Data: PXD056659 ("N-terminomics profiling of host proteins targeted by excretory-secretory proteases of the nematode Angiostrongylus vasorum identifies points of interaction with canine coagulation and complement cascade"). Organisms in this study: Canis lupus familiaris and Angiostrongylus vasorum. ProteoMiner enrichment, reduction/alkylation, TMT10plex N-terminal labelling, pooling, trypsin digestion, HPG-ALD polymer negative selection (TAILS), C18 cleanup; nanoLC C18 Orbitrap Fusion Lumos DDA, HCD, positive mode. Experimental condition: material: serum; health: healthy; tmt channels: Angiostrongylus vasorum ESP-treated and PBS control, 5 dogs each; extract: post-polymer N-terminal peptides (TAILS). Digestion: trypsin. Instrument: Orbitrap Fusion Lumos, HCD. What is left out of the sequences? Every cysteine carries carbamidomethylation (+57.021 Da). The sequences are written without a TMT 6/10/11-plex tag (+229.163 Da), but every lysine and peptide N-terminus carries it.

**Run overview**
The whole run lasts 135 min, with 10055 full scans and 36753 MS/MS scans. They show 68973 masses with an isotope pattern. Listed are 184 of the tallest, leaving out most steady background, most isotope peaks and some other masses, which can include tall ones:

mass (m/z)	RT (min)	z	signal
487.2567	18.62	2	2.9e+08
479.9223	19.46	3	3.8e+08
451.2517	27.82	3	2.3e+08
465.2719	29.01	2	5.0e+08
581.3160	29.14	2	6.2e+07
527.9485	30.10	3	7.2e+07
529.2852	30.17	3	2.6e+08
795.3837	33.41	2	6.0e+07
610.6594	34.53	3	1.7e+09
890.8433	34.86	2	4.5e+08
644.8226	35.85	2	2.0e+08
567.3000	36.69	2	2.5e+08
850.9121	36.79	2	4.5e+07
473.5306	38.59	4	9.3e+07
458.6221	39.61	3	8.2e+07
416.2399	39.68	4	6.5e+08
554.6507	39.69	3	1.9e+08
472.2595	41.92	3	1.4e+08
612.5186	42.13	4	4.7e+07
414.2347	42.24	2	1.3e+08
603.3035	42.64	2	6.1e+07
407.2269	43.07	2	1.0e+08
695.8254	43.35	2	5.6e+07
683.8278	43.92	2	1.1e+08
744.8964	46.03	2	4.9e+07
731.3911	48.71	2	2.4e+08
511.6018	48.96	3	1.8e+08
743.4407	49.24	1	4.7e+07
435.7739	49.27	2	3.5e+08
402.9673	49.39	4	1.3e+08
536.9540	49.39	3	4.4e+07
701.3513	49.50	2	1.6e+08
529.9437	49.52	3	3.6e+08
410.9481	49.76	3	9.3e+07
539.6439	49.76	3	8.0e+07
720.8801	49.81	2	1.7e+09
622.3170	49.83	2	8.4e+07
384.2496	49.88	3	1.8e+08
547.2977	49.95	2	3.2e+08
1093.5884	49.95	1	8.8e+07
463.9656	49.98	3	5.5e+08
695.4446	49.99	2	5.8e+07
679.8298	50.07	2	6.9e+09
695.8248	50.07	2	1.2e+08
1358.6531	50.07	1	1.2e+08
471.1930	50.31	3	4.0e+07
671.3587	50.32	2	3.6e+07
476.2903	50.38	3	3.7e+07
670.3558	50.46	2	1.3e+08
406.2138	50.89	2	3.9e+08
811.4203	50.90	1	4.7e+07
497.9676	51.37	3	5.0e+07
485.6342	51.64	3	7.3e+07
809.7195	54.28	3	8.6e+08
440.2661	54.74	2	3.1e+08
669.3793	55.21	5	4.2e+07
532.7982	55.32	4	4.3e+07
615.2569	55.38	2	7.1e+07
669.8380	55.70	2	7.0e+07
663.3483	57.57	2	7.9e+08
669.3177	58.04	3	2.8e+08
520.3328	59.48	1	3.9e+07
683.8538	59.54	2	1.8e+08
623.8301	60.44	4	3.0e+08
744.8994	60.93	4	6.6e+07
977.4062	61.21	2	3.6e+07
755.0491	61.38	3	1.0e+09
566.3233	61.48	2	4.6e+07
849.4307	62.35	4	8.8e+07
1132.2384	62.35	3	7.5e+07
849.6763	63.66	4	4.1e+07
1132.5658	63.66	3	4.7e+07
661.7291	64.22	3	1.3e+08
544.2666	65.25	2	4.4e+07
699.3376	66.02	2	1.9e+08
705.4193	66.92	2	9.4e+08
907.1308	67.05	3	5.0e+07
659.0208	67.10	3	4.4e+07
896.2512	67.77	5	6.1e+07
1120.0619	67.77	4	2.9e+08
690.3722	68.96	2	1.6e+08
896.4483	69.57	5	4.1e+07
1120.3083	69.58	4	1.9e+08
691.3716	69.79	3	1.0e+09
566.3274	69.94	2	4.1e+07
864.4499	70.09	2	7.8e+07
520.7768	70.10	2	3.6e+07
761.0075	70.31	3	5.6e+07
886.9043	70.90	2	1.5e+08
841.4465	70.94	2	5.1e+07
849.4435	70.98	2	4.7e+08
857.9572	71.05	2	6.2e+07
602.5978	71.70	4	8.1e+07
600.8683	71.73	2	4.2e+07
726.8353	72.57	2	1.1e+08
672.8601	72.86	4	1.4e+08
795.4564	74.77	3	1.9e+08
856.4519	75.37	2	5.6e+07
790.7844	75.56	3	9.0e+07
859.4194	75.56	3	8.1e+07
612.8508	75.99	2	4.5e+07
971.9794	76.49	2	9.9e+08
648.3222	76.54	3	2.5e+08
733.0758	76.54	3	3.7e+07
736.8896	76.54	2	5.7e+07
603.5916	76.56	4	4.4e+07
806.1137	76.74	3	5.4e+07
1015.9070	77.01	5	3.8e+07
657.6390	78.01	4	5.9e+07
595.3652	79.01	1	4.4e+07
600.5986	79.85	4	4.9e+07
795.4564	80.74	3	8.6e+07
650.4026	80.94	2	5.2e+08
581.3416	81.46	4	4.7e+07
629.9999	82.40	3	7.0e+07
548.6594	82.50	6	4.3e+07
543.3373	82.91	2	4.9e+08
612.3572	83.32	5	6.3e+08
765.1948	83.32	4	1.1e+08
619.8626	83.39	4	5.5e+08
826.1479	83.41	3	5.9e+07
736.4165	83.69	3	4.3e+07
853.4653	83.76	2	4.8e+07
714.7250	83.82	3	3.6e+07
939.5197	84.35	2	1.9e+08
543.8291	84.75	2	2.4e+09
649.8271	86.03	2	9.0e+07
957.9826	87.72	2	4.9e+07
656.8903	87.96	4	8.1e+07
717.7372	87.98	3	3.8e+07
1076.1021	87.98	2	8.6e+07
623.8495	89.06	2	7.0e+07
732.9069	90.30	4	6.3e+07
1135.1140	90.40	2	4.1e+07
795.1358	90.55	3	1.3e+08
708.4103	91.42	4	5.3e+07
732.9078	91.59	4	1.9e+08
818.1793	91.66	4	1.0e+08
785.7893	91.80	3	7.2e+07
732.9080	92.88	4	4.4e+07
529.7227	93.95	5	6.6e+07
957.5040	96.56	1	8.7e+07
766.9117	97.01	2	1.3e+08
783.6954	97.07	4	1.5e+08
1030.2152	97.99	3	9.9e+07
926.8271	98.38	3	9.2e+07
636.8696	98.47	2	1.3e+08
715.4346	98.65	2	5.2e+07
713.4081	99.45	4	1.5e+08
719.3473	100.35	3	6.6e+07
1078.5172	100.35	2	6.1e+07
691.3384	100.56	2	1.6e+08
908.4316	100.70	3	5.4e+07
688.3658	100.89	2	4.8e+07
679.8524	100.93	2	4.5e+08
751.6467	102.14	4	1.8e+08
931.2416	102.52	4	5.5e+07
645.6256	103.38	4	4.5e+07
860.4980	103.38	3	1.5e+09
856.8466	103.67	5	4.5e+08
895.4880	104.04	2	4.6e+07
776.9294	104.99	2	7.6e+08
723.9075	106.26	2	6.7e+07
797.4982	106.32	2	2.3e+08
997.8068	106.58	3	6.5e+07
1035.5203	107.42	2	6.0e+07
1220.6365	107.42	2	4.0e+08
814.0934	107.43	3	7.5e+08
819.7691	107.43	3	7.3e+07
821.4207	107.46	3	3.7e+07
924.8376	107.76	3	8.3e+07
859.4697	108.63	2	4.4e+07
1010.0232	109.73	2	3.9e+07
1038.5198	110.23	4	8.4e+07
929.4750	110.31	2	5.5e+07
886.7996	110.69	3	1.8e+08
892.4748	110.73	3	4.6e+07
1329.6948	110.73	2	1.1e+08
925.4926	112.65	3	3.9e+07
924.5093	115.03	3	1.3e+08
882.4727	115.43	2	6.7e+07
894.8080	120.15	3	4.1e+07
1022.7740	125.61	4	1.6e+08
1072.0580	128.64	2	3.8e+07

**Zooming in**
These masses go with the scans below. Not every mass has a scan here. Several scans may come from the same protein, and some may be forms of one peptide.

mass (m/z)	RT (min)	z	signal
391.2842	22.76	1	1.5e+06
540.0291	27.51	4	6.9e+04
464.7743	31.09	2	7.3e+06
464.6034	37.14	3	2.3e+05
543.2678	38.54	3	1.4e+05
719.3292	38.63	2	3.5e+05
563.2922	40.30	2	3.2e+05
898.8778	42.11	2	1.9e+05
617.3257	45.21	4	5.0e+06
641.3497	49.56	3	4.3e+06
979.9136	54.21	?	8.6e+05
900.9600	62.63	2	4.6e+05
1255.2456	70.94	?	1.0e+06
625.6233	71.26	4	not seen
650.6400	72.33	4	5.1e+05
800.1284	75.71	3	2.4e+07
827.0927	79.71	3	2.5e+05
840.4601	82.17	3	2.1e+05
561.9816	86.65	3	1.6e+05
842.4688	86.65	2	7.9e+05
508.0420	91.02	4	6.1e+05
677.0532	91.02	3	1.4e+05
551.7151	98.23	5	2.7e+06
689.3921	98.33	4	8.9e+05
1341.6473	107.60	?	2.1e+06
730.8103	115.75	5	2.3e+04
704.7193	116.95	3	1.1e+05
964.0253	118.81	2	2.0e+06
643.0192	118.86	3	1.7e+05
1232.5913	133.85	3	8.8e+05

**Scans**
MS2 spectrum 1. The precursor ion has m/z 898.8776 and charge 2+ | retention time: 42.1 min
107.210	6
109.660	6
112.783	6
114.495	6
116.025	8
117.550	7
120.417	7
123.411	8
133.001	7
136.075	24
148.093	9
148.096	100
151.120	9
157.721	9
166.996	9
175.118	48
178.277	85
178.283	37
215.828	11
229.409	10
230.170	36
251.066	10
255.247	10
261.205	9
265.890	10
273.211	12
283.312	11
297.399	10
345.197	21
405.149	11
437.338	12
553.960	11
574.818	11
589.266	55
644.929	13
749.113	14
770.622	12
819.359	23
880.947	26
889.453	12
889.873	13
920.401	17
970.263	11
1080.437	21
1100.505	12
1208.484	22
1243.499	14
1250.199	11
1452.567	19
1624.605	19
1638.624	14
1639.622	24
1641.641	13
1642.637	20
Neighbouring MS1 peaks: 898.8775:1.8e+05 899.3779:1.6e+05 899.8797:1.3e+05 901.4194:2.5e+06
Assignment: DEDTETCYTYDR
Match confidence: confident
Fragment assignments:
* 136.075 = immonium Y
* 175.118 = y1
* 230.170 = intact tag
* 345.197 = b1
* 589.266 = b3
* 819.359 = b5
* 889.873 = precursor-H2O++
* 920.401 = b6
* 1080.437 = b7
* 1208.484 = y9
* 1243.499 = b8
* 1452.567 = y11

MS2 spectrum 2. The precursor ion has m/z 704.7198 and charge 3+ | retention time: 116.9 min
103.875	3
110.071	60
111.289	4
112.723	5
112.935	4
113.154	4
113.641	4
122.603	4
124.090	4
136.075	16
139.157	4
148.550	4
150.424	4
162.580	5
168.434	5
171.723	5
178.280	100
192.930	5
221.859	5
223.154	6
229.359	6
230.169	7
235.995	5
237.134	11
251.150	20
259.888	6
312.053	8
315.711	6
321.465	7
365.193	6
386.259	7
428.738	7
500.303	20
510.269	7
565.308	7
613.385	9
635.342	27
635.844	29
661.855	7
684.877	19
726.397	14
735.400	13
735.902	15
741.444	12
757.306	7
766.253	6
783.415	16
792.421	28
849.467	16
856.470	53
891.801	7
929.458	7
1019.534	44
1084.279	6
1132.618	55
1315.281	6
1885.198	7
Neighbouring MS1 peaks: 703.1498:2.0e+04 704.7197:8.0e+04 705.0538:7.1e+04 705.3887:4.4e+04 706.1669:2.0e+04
Assignment: GVNLQDYLHVTNIHLF
Match confidence: confident
Fragment assignments:
* 110.071 = immonium H
* 136.075 = immonium Y
* 223.154 = int LH-CO
* 230.169 = intact tag
* 237.134 = int HV
* 251.150 = int LH
* 365.193 = int NIH
* 386.259 = b2
* 500.303 = b3
* 613.385 = b4
* 635.342 = b9++
* 635.844 = b9++ isotope
* 684.877 = b10++
* 726.397 = y6-H2O
* 735.400 = b11++
* 735.902 = b11++ isotope
* 741.444 = b5
* 783.415 = b12-H2O++
* 792.421 = b12++
* 856.470 = b6
* 1019.534 = b7
* 1132.618 = b8

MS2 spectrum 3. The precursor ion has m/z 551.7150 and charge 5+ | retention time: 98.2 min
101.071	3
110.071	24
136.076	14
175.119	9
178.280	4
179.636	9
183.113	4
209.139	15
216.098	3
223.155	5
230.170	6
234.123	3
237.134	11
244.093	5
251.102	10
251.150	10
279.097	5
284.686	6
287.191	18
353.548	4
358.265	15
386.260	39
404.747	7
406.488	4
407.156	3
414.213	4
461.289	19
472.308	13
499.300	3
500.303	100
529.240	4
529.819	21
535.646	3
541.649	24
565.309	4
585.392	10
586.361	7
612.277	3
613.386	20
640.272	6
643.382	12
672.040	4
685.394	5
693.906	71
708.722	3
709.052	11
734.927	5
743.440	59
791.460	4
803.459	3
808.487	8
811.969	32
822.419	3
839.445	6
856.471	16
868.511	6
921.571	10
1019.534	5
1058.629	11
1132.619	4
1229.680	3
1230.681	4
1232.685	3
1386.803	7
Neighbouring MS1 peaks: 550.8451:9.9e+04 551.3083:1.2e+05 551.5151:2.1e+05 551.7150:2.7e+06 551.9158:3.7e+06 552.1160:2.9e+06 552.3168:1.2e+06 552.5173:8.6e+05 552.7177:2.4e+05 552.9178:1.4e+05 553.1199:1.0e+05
Against scan 2, the neutral mass is about 642.40 Da heavier. Recurring here: scan 2's b2, b3, b4, b6, b7 and b8.
Assignment: GVNLQDYLHVTNIHLFKER
Match confidence: confident
Fragment assignments:
* 101.071 = immonium Q
* 110.071 = immonium H
* 136.076 = immonium Y
* 175.119 = y1
* 209.139 = int HV-CO
* 216.098 = int TN
* 223.155 = int LH-CO
* 230.170 = intact tag
* 237.134 = int HV
* 244.093 = int QD
* 251.102 = int DY-CO
* 251.150 = int LH
* 279.097 = int DY
* 287.191 = b1
* 353.548 = y6+++
* 358.265 = a2
* 386.260 = b2
* 404.747 = y4++
* 407.156 = int QDY
* 414.213 = int YLH
* 461.289 = y5++
* 472.308 = a3
* 500.303 = b3
* 529.240 = int DYLH
* 529.819 = y6++
* 541.649 = y11+++
* 585.392 = a4
* 586.361 = y7++
* 613.386 = b4
* 643.382 = y8++
* 672.040 = y14+++
* 685.394 = y9-NH3++
* 693.906 = y9++
* 734.927 = y10-NH3++
* 743.440 = y10++
* 791.460 = y4-NH3
* 803.459 = y11-NH3++
* 808.487 = y4
* 811.969 = y11++
* 839.445 = b6-NH3
* 856.471 = b6
* 868.511 = y12++
* 921.571 = y5
* 1019.534 = b7
* 1058.629 = y6
* 1132.619 = b8
* 1386.803 = y9

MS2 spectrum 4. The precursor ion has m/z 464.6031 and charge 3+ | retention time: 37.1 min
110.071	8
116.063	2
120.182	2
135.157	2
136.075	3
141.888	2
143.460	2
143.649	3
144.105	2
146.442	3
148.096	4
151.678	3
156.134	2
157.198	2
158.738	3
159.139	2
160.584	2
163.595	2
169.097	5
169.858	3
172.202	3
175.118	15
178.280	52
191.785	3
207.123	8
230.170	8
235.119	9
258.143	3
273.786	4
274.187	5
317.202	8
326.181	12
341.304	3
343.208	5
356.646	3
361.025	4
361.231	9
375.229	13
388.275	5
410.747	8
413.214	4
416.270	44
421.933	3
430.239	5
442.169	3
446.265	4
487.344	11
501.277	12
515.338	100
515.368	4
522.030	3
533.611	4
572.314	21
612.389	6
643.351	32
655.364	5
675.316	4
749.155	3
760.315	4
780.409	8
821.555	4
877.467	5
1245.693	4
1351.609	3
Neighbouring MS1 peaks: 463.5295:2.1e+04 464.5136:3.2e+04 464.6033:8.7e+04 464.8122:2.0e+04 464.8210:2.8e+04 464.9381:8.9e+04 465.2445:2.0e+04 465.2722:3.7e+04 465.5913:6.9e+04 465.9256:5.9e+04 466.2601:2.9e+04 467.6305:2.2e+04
Assignment: SVVPHAAASPAR
Match confidence: confident
Fragment assignments:
* 110.071 = immonium H
* 163.595 = y3-NH3++
* 169.097 = int PA
* 175.118 = y1
* 207.123 = int PH-CO
* 230.170 = intact tag
* 235.119 = int PH
* 317.202 = b1
* 326.181 = y3-NH3
* 343.208 = y3
* 375.229 = b5++
* 388.275 = a2
* 410.747 = b6++
* 413.214 = y4-NH3
* 416.270 = b2
* 430.239 = y4
* 446.265 = b7++
* 487.344 = a3
* 501.277 = y5
* 515.338 = b3
* 572.314 = y6
* 612.389 = b4
* 643.351 = y7
* 780.409 = y8
* 877.467 = y9

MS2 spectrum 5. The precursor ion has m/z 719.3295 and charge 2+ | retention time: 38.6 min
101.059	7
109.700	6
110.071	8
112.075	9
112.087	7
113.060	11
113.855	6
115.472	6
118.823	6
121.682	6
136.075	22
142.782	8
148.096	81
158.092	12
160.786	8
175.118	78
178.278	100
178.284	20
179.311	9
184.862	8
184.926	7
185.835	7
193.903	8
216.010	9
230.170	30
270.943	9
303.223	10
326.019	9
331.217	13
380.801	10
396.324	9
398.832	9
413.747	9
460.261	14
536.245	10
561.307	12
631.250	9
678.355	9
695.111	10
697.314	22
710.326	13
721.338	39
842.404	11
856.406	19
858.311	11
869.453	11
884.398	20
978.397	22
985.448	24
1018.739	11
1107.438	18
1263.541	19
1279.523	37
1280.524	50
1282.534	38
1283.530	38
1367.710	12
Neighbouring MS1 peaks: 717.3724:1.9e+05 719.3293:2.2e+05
Against scan 1, the neutral mass is about 359.10 Da lighter. Recurring here: scan 1's y1. Shifted by that mass: that scan's b5 to 460.261 (b2 here), b6 to 561.307 (b3 here), b7 to 721.338 (b4 here), b8 to 884.398 (b5 here).
Assignment: TETCYTYDR
Match confidence: confident
Fragment assignments:
* 112.087 = immonium R-NH3
* 136.075 = immonium Y
* 158.092 = y1-NH3
* 175.118 = y1
* 230.170 = intact tag
* 303.223 = a1
* 331.217 = b1
* 460.261 = b2
* 536.245 = y4-H2O
* 561.307 = b3
* 710.326 = precursor-H2O++
* 721.338 = b4
* 856.406 = a5
* 884.398 = b5
* 978.397 = y7
* 985.448 = b6
* 1107.438 = y8
* 1263.541 = b8

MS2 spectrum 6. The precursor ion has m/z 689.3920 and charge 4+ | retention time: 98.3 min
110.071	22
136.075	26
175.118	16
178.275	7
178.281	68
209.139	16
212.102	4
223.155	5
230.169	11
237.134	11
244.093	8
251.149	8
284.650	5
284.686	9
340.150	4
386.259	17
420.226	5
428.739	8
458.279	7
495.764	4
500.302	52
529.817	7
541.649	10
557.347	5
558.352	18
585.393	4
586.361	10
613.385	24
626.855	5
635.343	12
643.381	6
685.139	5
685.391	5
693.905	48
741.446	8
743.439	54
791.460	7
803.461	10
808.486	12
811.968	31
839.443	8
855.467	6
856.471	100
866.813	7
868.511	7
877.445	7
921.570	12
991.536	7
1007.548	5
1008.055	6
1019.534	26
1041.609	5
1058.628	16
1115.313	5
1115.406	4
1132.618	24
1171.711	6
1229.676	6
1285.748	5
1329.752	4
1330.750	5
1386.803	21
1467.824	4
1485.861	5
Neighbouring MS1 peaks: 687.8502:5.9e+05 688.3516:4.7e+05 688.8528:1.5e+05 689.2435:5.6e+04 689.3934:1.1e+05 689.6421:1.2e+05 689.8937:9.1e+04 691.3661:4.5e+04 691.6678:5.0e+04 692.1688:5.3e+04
The same neutral mass as scan 3, at another charge and at about the same time. Shared peaks include that scan's y7++, y8++, y9, y9++, y10++, y11++, y11+++ and y12++.
Assignment: GVNLQDYLHVTNIHLFKER
Match confidence: confident
Fragment assignments:
* 110.071 = immonium H
* 136.075 = immonium Y
* 175.118 = y1
* 209.139 = int HV-CO
* 223.155 = int LH-CO
* 230.169 = intact tag
* 237.134 = int HV
* 244.093 = int QD
* 251.149 = int LH
* 386.259 = b2
* 500.302 = b3
* 529.817 = y6++
* 541.649 = y11+++
* 585.393 = a4
* 586.361 = y7++
* 613.385 = b4
* 635.343 = b9++
* 643.381 = y8++
* 685.139 = precursor-NH3++++
* 685.391 = y9-NH3++
* 693.905 = y9++
* 741.446 = b5
* 743.439 = y10++
* 791.460 = y4-NH3
* 803.461 = y11-NH3++
* 808.486 = y4
* 811.968 = y11++
* 839.443 = b6-NH3
* 856.471 = b6
* 868.511 = y12++
* 921.570 = y5
* 991.536 = a7
* 1007.548 = y14++
* 1008.055 = y14++ isotope
* 1019.534 = b7
* 1041.609 = y6-NH3
* 1058.628 = y6
* 1132.618 = b8
* 1171.711 = y7
* 1285.748 = y8
* 1386.803 = y9
* 1485.861 = y10

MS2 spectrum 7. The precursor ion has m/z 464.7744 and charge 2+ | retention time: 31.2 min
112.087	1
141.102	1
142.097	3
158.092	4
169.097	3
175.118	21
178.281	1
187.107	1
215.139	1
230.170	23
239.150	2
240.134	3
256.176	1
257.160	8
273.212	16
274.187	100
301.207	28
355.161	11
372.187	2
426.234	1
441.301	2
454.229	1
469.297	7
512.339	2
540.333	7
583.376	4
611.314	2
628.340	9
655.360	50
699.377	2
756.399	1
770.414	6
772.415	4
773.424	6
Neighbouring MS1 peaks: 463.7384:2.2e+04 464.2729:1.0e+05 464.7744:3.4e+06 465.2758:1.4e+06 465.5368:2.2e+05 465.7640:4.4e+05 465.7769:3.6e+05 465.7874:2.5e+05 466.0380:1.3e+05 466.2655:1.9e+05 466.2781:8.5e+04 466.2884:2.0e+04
Assignment: no peptide assigned

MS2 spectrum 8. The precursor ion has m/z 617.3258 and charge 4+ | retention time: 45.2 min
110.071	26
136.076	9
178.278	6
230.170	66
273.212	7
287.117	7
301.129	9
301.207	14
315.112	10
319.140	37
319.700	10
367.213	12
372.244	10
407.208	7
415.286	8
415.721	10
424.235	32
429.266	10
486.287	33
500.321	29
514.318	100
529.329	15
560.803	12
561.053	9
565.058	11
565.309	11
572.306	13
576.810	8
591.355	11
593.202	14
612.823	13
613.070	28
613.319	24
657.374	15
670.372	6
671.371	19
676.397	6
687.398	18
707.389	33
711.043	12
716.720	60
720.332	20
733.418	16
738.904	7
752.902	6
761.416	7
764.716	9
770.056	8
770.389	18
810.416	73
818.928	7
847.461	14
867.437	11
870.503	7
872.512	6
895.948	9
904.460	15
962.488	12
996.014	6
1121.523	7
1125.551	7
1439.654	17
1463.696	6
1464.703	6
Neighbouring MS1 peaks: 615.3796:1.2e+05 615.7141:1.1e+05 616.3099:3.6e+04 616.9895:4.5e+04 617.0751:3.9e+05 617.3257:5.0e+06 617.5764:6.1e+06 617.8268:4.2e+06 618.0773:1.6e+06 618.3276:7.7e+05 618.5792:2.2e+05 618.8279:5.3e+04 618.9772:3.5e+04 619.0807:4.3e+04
Assignment: unassigned

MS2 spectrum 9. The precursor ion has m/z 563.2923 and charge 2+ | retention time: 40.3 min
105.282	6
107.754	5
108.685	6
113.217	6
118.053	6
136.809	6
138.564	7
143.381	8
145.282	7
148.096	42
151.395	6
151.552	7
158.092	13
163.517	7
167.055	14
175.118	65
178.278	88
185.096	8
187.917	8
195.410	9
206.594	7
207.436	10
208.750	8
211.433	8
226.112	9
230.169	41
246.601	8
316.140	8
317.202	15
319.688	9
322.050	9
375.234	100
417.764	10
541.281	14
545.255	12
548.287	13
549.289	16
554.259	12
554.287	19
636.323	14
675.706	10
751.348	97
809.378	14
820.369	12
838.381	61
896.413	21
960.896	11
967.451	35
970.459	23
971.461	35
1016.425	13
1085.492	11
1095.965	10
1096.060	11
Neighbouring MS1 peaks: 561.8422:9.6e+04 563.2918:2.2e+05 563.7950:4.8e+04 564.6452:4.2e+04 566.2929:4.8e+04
Assignment: SMTSDSLR
Match confidence: confident
Fragment assignments:
* 158.092 = y1-NH3
* 175.118 = y1
* 230.169 = intact tag
* 317.202 = b1
* 375.234 = y3
* 549.289 = b3
* 554.287 = precursor-H2O++
* 636.323 = b4
* 751.348 = b5
* 809.378 = y7
* 820.369 = b6-H2O
* 838.381 = b6

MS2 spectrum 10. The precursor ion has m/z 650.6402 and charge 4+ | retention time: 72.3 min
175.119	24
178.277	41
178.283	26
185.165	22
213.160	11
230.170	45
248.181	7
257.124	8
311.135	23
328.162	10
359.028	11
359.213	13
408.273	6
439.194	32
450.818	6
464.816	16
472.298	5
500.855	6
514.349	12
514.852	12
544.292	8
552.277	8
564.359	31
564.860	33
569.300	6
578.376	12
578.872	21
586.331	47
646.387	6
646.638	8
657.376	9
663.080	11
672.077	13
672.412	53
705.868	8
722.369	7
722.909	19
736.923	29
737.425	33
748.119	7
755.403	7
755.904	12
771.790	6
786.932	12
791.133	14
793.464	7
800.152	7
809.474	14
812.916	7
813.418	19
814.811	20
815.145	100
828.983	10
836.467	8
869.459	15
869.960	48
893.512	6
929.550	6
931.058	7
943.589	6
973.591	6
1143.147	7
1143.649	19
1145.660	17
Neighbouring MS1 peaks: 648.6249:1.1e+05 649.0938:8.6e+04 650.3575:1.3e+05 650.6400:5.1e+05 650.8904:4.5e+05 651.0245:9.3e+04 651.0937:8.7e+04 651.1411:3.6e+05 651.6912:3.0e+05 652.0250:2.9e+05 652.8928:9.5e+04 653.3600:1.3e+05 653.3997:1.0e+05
Assignment: EVKLVESGGDLAKPGGSLR
Match confidence: likely
Fragment assignments:
* 175.119 = y1
* 230.170 = intact tag
* 359.213 = b1
* 408.273 = b3++
* 464.816 = b4++
* 472.298 = y7++
* 514.349 = b5++
* 514.852 = b5++ isotope
* 564.359 = y9++
* 564.860 = y9++ isotope
* 569.300 = y6-NH3
* 578.872 = b6++
* 586.331 = y6
* 646.387 = precursor-NH3++++
* 646.638 = precursor-NH3++++ isotope
* 672.077 = b13+++
* 736.923 = b10++
* 737.425 = b10++ isotope
* 786.932 = y14++
* 793.464 = b11++
* 828.983 = b12++
* 836.467 = y15++
* 943.589 = y7

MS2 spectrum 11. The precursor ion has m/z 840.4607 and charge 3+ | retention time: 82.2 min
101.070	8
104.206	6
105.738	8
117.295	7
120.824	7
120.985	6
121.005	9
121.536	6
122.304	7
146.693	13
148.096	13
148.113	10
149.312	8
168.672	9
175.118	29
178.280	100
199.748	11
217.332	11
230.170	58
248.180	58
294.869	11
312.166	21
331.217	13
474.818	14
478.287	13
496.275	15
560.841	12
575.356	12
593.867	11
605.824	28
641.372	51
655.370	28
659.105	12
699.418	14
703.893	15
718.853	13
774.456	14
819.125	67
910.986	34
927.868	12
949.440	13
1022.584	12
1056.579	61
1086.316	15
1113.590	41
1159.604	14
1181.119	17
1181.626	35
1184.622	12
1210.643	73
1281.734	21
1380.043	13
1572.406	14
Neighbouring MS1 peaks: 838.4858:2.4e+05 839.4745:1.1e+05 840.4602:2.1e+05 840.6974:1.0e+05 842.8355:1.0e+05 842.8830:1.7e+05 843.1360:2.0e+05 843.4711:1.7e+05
Assignment: TFLKNSCPPTSELLGSPGR
Match confidence: probable
Fragment assignments:
* 175.118 = y1
* 230.170 = intact tag
* 312.166 = y3-NH3
* 331.217 = b1
* 474.818 = b4++
* 478.287 = b2
* 575.356 = b6++
* 605.824 = y12++
* 655.370 = b7++
* 699.418 = y7
* 703.893 = b8++
* 910.986 = b12++
* 1113.590 = y11
* 1210.643 = y12

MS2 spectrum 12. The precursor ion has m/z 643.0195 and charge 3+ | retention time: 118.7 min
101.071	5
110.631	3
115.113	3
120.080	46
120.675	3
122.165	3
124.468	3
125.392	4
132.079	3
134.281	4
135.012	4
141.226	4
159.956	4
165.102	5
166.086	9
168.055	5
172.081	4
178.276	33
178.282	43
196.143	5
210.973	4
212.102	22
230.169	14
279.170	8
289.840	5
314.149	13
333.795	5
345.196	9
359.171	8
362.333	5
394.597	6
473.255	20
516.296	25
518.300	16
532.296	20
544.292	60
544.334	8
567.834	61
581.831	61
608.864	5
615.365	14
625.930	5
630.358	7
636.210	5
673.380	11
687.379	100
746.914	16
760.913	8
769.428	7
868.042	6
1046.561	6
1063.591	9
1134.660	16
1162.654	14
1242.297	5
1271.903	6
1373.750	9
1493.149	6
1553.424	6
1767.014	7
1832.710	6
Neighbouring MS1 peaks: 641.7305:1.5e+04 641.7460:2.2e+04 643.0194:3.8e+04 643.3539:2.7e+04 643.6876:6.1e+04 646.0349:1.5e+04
Assignment: YVRPGGGFVPNFQLF
Match confidence: confident
Fragment assignments:
* 101.071 = immonium Q
* 120.080 = immonium F
* 166.086 = y1
* 212.102 = int PGG
* 230.169 = intact tag
* 279.170 = y2
* 359.171 = int PNF
* 532.296 = b8++
* 581.831 = b9++
* 630.358 = b10++
* 687.379 = b11++
* 760.913 = b12++
* 1046.561 = b8-NH3
* 1063.591 = b8
* 1134.660 = a9
* 1162.654 = b9
* 1373.750 = b11

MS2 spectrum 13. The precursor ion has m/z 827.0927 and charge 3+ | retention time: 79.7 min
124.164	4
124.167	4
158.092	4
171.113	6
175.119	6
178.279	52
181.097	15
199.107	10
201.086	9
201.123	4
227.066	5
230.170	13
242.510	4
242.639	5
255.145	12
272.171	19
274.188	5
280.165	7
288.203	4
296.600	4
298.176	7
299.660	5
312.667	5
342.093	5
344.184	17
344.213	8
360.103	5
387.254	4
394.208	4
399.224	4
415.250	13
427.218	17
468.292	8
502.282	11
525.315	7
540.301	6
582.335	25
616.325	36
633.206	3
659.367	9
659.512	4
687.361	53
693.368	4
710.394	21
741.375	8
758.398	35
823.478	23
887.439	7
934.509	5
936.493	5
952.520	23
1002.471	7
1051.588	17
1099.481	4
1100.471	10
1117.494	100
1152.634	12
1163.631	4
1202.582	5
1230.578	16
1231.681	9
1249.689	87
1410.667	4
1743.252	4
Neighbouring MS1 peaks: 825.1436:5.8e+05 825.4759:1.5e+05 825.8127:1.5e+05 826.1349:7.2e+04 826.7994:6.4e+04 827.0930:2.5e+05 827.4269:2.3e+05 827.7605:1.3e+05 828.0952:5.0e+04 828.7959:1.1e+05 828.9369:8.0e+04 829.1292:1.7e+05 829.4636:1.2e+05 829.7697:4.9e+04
Assignment: NASNAAEDDLPTVELQGGPVPR
Match confidence: confident
Fragment assignments:
* 158.092 = y1-NH3
* 171.113 = int PT-CO
* 175.119 = y1
* 181.097 = int PT-H2O
* 199.107 = int PT
* 201.086 = int AE
* 201.123 = int TV
* 230.170 = intact tag
* 255.145 = y2-NH3
* 272.171 = y2
* 280.165 = int PTV-H2O
* 298.176 = int PTV
* 342.093 = int EDD-H2O
* 344.213 = b1
* 360.103 = int EDD
* 387.254 = a2
* 415.250 = b2
* 427.218 = int DLPT
* 468.292 = y4
* 502.282 = b3
* 525.315 = y5
* 540.301 = int PTVEL
* 582.335 = y6
* 616.325 = b4
* 659.367 = a5
* 687.361 = b5
* 693.368 = y7-NH3
* 710.394 = y7
* 741.375 = b6-NH3
* 758.398 = b6
* 823.478 = y8
* 887.439 = b7
* 934.509 = y9-H2O
* 952.520 = y9
* 1002.471 = b8
* 1051.588 = y10
* 1099.481 = b9-H2O
* 1100.471 = b9-NH3
* 1117.494 = b9
* 1152.634 = y11
* 1202.582 = a10
* 1230.578 = b10
* 1231.681 = y12-H2O
* 1249.689 = y12
* 1410.667 = b12-H2O

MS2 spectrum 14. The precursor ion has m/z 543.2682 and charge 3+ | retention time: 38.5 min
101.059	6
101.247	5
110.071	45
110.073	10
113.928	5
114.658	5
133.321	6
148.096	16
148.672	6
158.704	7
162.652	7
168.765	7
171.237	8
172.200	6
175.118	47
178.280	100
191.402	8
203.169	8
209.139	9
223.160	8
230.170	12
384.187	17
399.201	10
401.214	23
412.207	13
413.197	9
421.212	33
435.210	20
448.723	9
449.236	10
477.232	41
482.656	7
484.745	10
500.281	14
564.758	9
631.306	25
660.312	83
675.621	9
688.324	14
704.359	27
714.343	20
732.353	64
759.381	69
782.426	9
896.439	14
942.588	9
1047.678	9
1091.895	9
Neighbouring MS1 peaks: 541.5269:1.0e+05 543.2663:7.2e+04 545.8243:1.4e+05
Assignment: SCPGTHVCVPER
Match confidence: confident
Fragment assignments:
* 110.071 = immonium H
* 175.118 = y1
* 230.170 = intact tag
* 384.187 = y3-NH3
* 401.214 = y3
* 435.210 = b6++
* 448.723 = y7++
* 449.236 = a2
* 477.232 = b2
* 484.745 = b7++
* 500.281 = y4
* 564.758 = b8++
* 631.306 = b4
* 660.312 = y5
* 704.359 = a5
* 714.343 = b5-H2O
* 732.353 = b5
* 759.381 = y6
* 896.439 = y7

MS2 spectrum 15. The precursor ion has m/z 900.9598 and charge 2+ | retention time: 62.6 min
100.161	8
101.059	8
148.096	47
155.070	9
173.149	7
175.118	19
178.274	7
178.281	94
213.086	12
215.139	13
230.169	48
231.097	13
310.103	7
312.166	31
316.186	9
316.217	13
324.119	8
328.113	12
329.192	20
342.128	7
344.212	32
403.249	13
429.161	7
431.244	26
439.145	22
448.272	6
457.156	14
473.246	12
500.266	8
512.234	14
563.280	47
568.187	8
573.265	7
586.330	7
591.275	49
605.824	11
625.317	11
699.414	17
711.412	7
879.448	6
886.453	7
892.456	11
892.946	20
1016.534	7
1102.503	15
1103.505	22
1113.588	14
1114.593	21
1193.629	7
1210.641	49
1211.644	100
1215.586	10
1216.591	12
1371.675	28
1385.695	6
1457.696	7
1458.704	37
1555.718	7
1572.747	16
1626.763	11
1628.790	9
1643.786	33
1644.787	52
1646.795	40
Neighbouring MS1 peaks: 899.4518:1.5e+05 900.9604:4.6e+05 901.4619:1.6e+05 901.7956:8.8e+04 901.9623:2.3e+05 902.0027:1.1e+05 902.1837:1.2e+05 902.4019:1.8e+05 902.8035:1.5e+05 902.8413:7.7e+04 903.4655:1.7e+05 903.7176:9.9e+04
Compared with scan 11, this peptide measures about 718.46 Da lighter. Shared peaks include scan 11's y1, y7, y11, y12 and y12++.
Assignment: NSCPPTSELLGSPGR
Match confidence: confident
Fragment assignments:
* 175.118 = y1
* 230.169 = intact tag
* 312.166 = y3-NH3
* 316.217 = a1
* 329.192 = y3
* 344.212 = b1
* 403.249 = a2
* 431.244 = b2
* 473.246 = y5
* 512.234 = int PPTSE
* 563.280 = a3
* 573.265 = b3-H2O
* 586.330 = y6
* 591.275 = b3
* 605.824 = y12++
* 625.317 = int PPTSEL
* 699.414 = y7
* 1016.534 = y10
* 1102.503 = b8
* 1113.588 = y11
* 1210.641 = y12
* 1215.586 = b9
* 1216.591 = b9 isotope
* 1385.695 = b11
* 1457.696 = y14

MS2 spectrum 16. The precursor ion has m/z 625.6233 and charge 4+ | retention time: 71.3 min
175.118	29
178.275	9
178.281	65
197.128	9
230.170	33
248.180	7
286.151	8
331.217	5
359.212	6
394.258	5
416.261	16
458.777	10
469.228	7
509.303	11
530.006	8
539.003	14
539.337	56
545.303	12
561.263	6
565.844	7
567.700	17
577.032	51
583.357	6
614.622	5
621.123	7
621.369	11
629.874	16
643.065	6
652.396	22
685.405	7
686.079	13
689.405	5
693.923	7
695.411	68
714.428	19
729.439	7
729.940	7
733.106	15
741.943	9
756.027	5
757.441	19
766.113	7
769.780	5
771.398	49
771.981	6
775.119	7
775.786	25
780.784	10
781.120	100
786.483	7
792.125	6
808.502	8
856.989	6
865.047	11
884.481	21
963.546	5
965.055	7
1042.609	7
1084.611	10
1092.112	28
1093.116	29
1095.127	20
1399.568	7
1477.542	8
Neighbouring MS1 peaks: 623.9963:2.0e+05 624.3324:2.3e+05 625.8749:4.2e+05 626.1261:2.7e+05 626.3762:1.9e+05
Assignment: EAKETLQKLPEEIQR
Match confidence: confident
Fragment assignments:
* 175.118 = y1
* 230.170 = intact tag
* 286.151 = y2-NH3
* 331.217 = a1
* 359.212 = b1
* 394.258 = b3++
* 416.261 = y3
* 458.777 = b4++
* 469.228 = int LPEE
* 509.303 = b5++
* 539.337 = b8+++
* 545.303 = y4
* 565.844 = b6++
* 577.032 = b9+++
* 621.123 = precursor-H2O++++
* 621.369 = y8++
* 629.874 = b7++
* 652.396 = b11+++
* 685.405 = y9++
* 695.411 = b12+++
* 714.428 = y14+++
* 733.106 = b13+++
* 741.943 = y10++
* 771.398 = y6
* 775.786 = b14+++
* 808.502 = b8++
* 856.989 = y12++
* 865.047 = b9++
* 884.481 = y7
* 1042.609 = b12++

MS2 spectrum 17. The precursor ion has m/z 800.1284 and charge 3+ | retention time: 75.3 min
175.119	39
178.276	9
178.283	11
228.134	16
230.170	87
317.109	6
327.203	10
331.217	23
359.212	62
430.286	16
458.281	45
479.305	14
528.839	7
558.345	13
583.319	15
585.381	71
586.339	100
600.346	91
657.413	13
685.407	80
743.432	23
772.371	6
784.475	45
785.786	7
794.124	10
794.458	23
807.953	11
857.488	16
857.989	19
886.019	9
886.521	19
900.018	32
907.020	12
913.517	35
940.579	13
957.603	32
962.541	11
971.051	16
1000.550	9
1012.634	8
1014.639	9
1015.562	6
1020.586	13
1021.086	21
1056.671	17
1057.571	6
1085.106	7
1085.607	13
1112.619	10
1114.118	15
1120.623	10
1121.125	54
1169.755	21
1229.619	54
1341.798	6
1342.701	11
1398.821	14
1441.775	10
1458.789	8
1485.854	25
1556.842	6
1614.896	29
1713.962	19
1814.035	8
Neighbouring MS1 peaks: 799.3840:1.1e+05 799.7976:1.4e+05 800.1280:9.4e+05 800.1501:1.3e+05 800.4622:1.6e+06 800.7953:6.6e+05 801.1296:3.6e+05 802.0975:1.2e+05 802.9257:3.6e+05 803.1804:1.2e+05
Assignment: EVQVVESGGDLVKPAGSLR
Match confidence: likely
Fragment assignments:
* 175.119 = y1
* 228.134 = int VQ
* 230.170 = intact tag
* 317.109 = int SGGD
* 327.203 = int VQV
* 331.217 = a1
* 359.212 = b1
* 430.286 = a2
* 458.281 = b2
* 479.305 = y7++
* 528.839 = y8++
* 558.345 = a3
* 583.319 = y6-NH3
* 585.381 = y9++
* 586.339 = b3
* 600.346 = y6
* 657.413 = a4
* 685.407 = b4
* 743.432 = y13++
* 784.475 = b5
* 794.124 = precursor-H2O+++
* 794.458 = precursor-NH3+++
* 807.953 = y14++
* 857.488 = y15++
* 857.989 = y15++ isotope
* 900.018 = b13++
* 907.020 = y16++
* 913.517 = b6
* 940.579 = y7-NH3
* 957.603 = y7
* 962.541 = y17-NH3++
* 971.051 = y17++
* 1000.550 = b7
* 1020.586 = y18++
* 1021.086 = y18++ isotope
* 1056.671 = y8
* 1057.571 = b8
* 1169.755 = y9
* 1229.619 = b10
* 1341.798 = y11
* 1342.701 = b11
* 1398.821 = y12
* 1441.775 = b12
* 1485.854 = y13
* 1614.896 = y14
* 1713.962 = y15

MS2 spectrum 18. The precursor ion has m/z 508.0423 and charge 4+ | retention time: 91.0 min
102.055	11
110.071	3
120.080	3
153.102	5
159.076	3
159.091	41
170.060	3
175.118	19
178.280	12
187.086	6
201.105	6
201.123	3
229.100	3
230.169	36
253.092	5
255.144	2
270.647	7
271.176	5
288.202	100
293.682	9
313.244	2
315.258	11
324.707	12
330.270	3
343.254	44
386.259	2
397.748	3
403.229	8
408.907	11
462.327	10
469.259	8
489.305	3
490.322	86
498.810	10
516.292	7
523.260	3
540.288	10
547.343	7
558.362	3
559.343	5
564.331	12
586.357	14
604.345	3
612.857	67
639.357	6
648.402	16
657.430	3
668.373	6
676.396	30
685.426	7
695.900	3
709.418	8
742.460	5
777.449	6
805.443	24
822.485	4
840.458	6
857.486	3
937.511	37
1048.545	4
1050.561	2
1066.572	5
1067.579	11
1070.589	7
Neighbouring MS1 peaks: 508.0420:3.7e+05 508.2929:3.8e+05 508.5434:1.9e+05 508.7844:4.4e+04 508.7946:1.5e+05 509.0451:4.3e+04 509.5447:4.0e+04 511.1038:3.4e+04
Assignment: LFWEPMKVHDIR
Match confidence: confident
Fragment assignments:
* 102.055 = immonium E
* 110.071 = immonium H
* 120.080 = immonium F
* 159.091 = immonium W
* 175.118 = y1
* 201.105 = int PM-CO
* 229.100 = int PM
* 230.169 = intact tag
* 253.092 = int HD
* 270.647 = y4++
* 271.176 = y2-NH3
* 288.202 = y2
* 315.258 = a1
* 343.254 = b1
* 403.229 = y3
* 408.907 = y8+++
* 462.327 = a2
* 489.305 = int MK
* 490.322 = b2
* 498.810 = y6++
* 523.260 = y4-NH3
* 540.288 = y4
* 564.331 = y7++
* 586.357 = int PMK
* 604.345 = y8-NH3++
* 612.857 = y8++
* 639.357 = y5
* 648.402 = a3
* 668.373 = y9-H2O++
* 676.396 = b3
* 685.426 = int PMKV
* 695.900 = b7++
* 709.418 = int KVHD
* 777.449 = a4
* 805.443 = b4
* 822.485 = int PMKVH
* 937.511 = int PMKVHD

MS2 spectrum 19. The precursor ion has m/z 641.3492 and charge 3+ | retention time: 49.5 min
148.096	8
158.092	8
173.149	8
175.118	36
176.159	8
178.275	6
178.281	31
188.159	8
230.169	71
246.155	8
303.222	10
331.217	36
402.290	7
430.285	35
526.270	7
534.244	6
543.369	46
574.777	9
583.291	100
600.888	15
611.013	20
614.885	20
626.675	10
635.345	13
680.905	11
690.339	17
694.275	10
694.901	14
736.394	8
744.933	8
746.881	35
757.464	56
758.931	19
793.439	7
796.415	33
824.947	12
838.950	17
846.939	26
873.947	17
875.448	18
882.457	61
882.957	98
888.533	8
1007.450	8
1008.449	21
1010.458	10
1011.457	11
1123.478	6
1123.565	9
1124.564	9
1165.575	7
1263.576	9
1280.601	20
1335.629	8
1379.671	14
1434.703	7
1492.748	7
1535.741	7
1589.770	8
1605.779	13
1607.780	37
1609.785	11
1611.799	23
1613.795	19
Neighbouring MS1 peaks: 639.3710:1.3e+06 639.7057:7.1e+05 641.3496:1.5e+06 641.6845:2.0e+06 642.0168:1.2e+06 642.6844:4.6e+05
Assignment: TVLVDNKCQCAR
Match confidence: confident
Fragment assignments:
* 158.092 = y1-NH3
* 175.118 = y1
* 230.169 = intact tag
* 246.155 = y2
* 303.222 = a1
* 331.217 = b1
* 402.290 = a2
* 430.285 = b2
* 526.270 = y6++
* 534.244 = y4
* 543.369 = b3
* 574.777 = y7-NH3++
* 583.291 = y7++
* 614.885 = b7++
* 635.345 = precursor-H2O+++
* 690.339 = y9++
* 694.275 = y5
* 694.901 = b8++
* 746.881 = y10++
* 757.464 = b5
* 758.931 = b9++
* 796.415 = y11++
* 838.950 = b10++
* 1165.575 = y7
* 1263.576 = y8-NH3
* 1280.601 = y8
* 1379.671 = y9
* 1492.748 = y10

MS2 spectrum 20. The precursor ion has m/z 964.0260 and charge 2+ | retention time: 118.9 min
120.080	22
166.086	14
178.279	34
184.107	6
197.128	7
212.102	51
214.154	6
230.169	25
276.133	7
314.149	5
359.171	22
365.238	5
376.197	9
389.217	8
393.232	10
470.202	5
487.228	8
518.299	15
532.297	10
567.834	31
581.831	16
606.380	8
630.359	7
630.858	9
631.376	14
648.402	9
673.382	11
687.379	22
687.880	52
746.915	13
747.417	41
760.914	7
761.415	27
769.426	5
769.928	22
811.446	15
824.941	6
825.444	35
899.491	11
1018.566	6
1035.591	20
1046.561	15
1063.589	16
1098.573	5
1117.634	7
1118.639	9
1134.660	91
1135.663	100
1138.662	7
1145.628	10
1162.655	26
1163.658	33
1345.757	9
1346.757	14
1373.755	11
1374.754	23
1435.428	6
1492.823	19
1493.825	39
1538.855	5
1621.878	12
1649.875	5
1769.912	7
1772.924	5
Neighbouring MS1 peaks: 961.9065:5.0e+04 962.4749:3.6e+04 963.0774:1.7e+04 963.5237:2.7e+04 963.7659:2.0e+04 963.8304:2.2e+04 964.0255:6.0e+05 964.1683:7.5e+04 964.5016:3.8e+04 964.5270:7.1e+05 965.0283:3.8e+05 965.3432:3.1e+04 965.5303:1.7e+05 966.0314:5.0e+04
The same neutral mass as scan 12, in a different charge state and at about the same time. The peaks in common include scan 12's b8++, b9, b9++, b10++, b11, b11++, b12++ and y1.
Assignment: YVRPGGGFVPNFQLF
Match confidence: confident
Fragment assignments:
* 120.080 = immonium F
* 166.086 = y1
* 212.102 = int PGG
* 230.169 = intact tag
* 359.171 = int PNF
* 365.238 = a1
* 389.217 = y3-H2O
* 393.232 = b1
* 487.228 = int PNFQ
* 532.297 = b8++
* 581.831 = b9++
* 630.359 = b10++
* 630.858 = b10++ isotope
* 631.376 = b3-NH3
* 648.402 = b3
* 687.379 = b11++
* 760.914 = b12++
* 824.941 = b13++
* 899.491 = b7-NH3
* 1035.591 = a8
* 1046.561 = b8-NH3
* 1063.589 = b8
* 1134.660 = a9
* 1135.663 = a9 isotope
* 1145.628 = b9-NH3
* 1162.655 = b9
* 1163.658 = b9 isotope
* 1345.757 = a11
* 1346.757 = a11 isotope
* 1373.755 = b11

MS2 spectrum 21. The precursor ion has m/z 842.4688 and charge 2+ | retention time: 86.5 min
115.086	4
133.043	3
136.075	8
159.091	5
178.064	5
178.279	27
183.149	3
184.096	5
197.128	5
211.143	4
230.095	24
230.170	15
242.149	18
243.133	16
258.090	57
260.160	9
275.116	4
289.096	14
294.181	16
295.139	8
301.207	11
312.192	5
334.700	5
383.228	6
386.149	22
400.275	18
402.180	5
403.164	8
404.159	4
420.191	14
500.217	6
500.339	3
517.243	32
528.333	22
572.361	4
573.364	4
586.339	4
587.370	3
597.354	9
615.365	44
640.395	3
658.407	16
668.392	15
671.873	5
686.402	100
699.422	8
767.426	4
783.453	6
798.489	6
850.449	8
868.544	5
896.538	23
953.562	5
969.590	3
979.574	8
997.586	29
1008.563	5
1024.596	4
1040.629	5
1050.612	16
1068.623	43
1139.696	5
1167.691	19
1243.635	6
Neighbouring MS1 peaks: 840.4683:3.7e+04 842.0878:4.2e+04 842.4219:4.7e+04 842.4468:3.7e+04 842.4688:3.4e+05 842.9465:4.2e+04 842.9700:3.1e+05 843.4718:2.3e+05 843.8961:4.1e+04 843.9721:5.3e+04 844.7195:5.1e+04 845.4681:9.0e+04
Assignment: AVQSAPITAVPCQL
Match confidence: confident
Fragment assignments:
* 133.043 = immonium C(cam)
* 183.149 = int PI-CO
* 197.128 = int VP
* 211.143 = int PI
* 230.095 = int PC-CO
* 230.170 = intact tag
* 242.149 = y2-H2O
* 243.133 = y2-NH3
* 258.090 = int PC
* 260.160 = y2
* 289.096 = int CQ
* 294.181 = int PIT-H2O
* 301.207 = b1
* 312.192 = int PIT
* 383.228 = int APIT
* 386.149 = int PCQ
* 400.275 = b2
* 402.180 = y3-H2O
* 403.164 = y3-NH3
* 420.191 = y3
* 500.217 = y4-NH3
* 500.339 = a3
* 517.243 = y4
* 528.333 = b3
* 587.370 = a4
* 597.354 = b4-H2O
* 615.365 = b4
* 658.407 = a5
* 668.392 = b5-H2O
* 686.402 = b5
* 783.453 = b6
* 868.544 = a7
* 896.538 = b7
* 969.590 = a8
* 979.574 = b8-H2O
* 997.586 = b8
* 1040.629 = a9
* 1050.612 = b9-H2O
* 1068.623 = b9
* 1139.696 = a10
* 1167.691 = b10

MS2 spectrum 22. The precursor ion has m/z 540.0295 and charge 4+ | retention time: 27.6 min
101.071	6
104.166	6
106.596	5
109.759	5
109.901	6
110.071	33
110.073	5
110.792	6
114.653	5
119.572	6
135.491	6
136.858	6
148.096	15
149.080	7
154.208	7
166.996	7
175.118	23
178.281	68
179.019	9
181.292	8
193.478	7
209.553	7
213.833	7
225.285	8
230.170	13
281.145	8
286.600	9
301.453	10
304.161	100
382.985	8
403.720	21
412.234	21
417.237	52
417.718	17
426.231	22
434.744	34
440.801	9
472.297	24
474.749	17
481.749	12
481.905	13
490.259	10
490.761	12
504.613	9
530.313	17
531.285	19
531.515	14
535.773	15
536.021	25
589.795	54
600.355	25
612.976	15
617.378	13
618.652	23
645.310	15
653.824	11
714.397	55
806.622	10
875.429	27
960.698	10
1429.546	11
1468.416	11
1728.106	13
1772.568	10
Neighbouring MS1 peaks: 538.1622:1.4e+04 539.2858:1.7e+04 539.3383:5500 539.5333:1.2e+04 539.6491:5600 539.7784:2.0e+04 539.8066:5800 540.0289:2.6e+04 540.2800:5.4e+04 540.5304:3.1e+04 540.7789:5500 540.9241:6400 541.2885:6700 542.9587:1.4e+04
Assignment: EIQNHQTEN[+0.9840]GKDER
Match confidence: confident
Fragment assignments:
* 101.071 = immonium Q
* 110.071 = immonium H
* 175.118 = y1
* 230.170 = intact tag
* 304.161 = y2
* 417.237 = y5++
* 417.718 = b5-NH3++
* 426.231 = b5++
* 472.297 = b2
* 474.749 = y6++
* 481.749 = b6-NH3++
* 481.905 = y10+++
* 490.259 = b6++
* 490.761 = b6++ isotope
* 530.313 = int N[+0.9840]GK
* 535.773 = precursor-NH3++++
* 536.021 = precursor-NH3++++ isotope
* 589.795 = y8++
* 600.355 = b3
* 618.652 = b12+++
* 645.310 = y9-NH3++
* 653.824 = y9++
* 714.397 = b4

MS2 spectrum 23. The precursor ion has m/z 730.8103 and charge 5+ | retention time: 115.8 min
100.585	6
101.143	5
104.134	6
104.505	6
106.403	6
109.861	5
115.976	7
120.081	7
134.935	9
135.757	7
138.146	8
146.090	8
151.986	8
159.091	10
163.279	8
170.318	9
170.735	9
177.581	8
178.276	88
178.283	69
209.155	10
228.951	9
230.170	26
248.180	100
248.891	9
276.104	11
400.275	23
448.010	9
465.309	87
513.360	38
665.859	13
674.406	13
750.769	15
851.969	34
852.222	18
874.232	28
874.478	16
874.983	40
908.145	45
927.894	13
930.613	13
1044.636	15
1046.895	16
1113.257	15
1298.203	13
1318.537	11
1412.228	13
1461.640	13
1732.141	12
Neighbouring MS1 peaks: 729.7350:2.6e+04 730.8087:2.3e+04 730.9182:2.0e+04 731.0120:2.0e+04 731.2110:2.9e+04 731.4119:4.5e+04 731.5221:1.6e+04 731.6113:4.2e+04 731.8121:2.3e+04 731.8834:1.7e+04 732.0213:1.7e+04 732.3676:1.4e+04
Assignment: no confident match

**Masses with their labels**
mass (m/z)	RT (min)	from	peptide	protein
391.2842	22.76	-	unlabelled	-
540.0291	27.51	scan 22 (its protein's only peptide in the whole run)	EIQNHQTEN[+0.9840]GKDER	ADAMDEC1 (rests on one peptide)
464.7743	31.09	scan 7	unlabelled	-
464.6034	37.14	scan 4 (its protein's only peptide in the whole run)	SVVPHAAASPAR	APOA5 (rests on one peptide)
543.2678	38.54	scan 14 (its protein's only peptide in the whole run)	SCPGTHVCVPER	LRP1 (rests on one peptide)
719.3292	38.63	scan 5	TETCYTYDR	JCHAIN
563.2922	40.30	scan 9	SMTSDSLR	Coagulation factor XIII A chain (A0A8C0NAU3)
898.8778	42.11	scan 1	DEDTETCYTYDR	JCHAIN
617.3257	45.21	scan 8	unlabelled	-
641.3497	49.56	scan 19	TVLVDNKCQCAR	JCHAIN
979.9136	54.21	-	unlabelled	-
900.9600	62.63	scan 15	NSCPPTSELLGSPGR	GPX3
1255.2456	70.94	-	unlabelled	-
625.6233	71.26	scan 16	EAKETLQKLPEEIQR	MAN1A1
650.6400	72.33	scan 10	EVKLVESGGDLAKPGGSLR (uncertain)	-
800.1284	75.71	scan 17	EVQVVESGGDLVKPAGSLR (uncertain)	-
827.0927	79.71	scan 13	NASNAAEDDLPTVELQGGPVPR	Coagulation factor XIII A chain (A0A8C0NAU3)
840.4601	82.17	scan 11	TFLKNSCPPTSELLGSPGR	GPX3
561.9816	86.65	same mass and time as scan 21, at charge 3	AVQSAPITAVPCQL	MACPF domain-containing protein (A0A8C0RAW4)
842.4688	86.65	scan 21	AVQSAPITAVPCQL	MACPF domain-containing protein (A0A8C0RAW4)
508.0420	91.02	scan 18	LFWEPMKVHDIR	GPX3
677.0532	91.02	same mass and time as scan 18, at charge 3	LFWEPMKVHDIR	GPX3
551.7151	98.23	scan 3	GVNLQDYLHVTNIHLFKER	Coagulation factor XIII A chain (A0A8C0NAU3)
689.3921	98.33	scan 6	GVNLQDYLHVTNIHLFKER	Coagulation factor XIII A chain (A0A8C0NAU3)
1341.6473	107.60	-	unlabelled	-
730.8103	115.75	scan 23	unlabelled	-
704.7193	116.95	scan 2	GVNLQDYLHVTNIHLF	Coagulation factor XIII A chain (A0A8C0NAU3)
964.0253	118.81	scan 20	YVRPGGGFVPNFQLF	GPX3
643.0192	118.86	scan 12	YVRPGGGFVPNFQLF	GPX3
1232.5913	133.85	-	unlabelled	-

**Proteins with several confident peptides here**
- Scans 1, 5 and 19: 3 peptides of Joining chain of multimeric IgA and IgM (JCHAIN, A0A8C0Q3V1, Canis lupus). These scans cover residues 30-41 and 117-128 of its 159 residues.
- Scans 2, 3, 6, 9 and 13: 4 peptides of Coagulation factor XIII A chain (A0A8C0NAU3, Canis lupus). These scans cover residues 53-93 and 745-752 of its 768 residues.
- Scans 11, 12, 15, 18 and 20: 4 peptides of Glutathione peroxidase (GPX3, A0A8C0RBQ1, Canis lupus). These scans cover residues 120-134 and 149-179 of its 225 residues.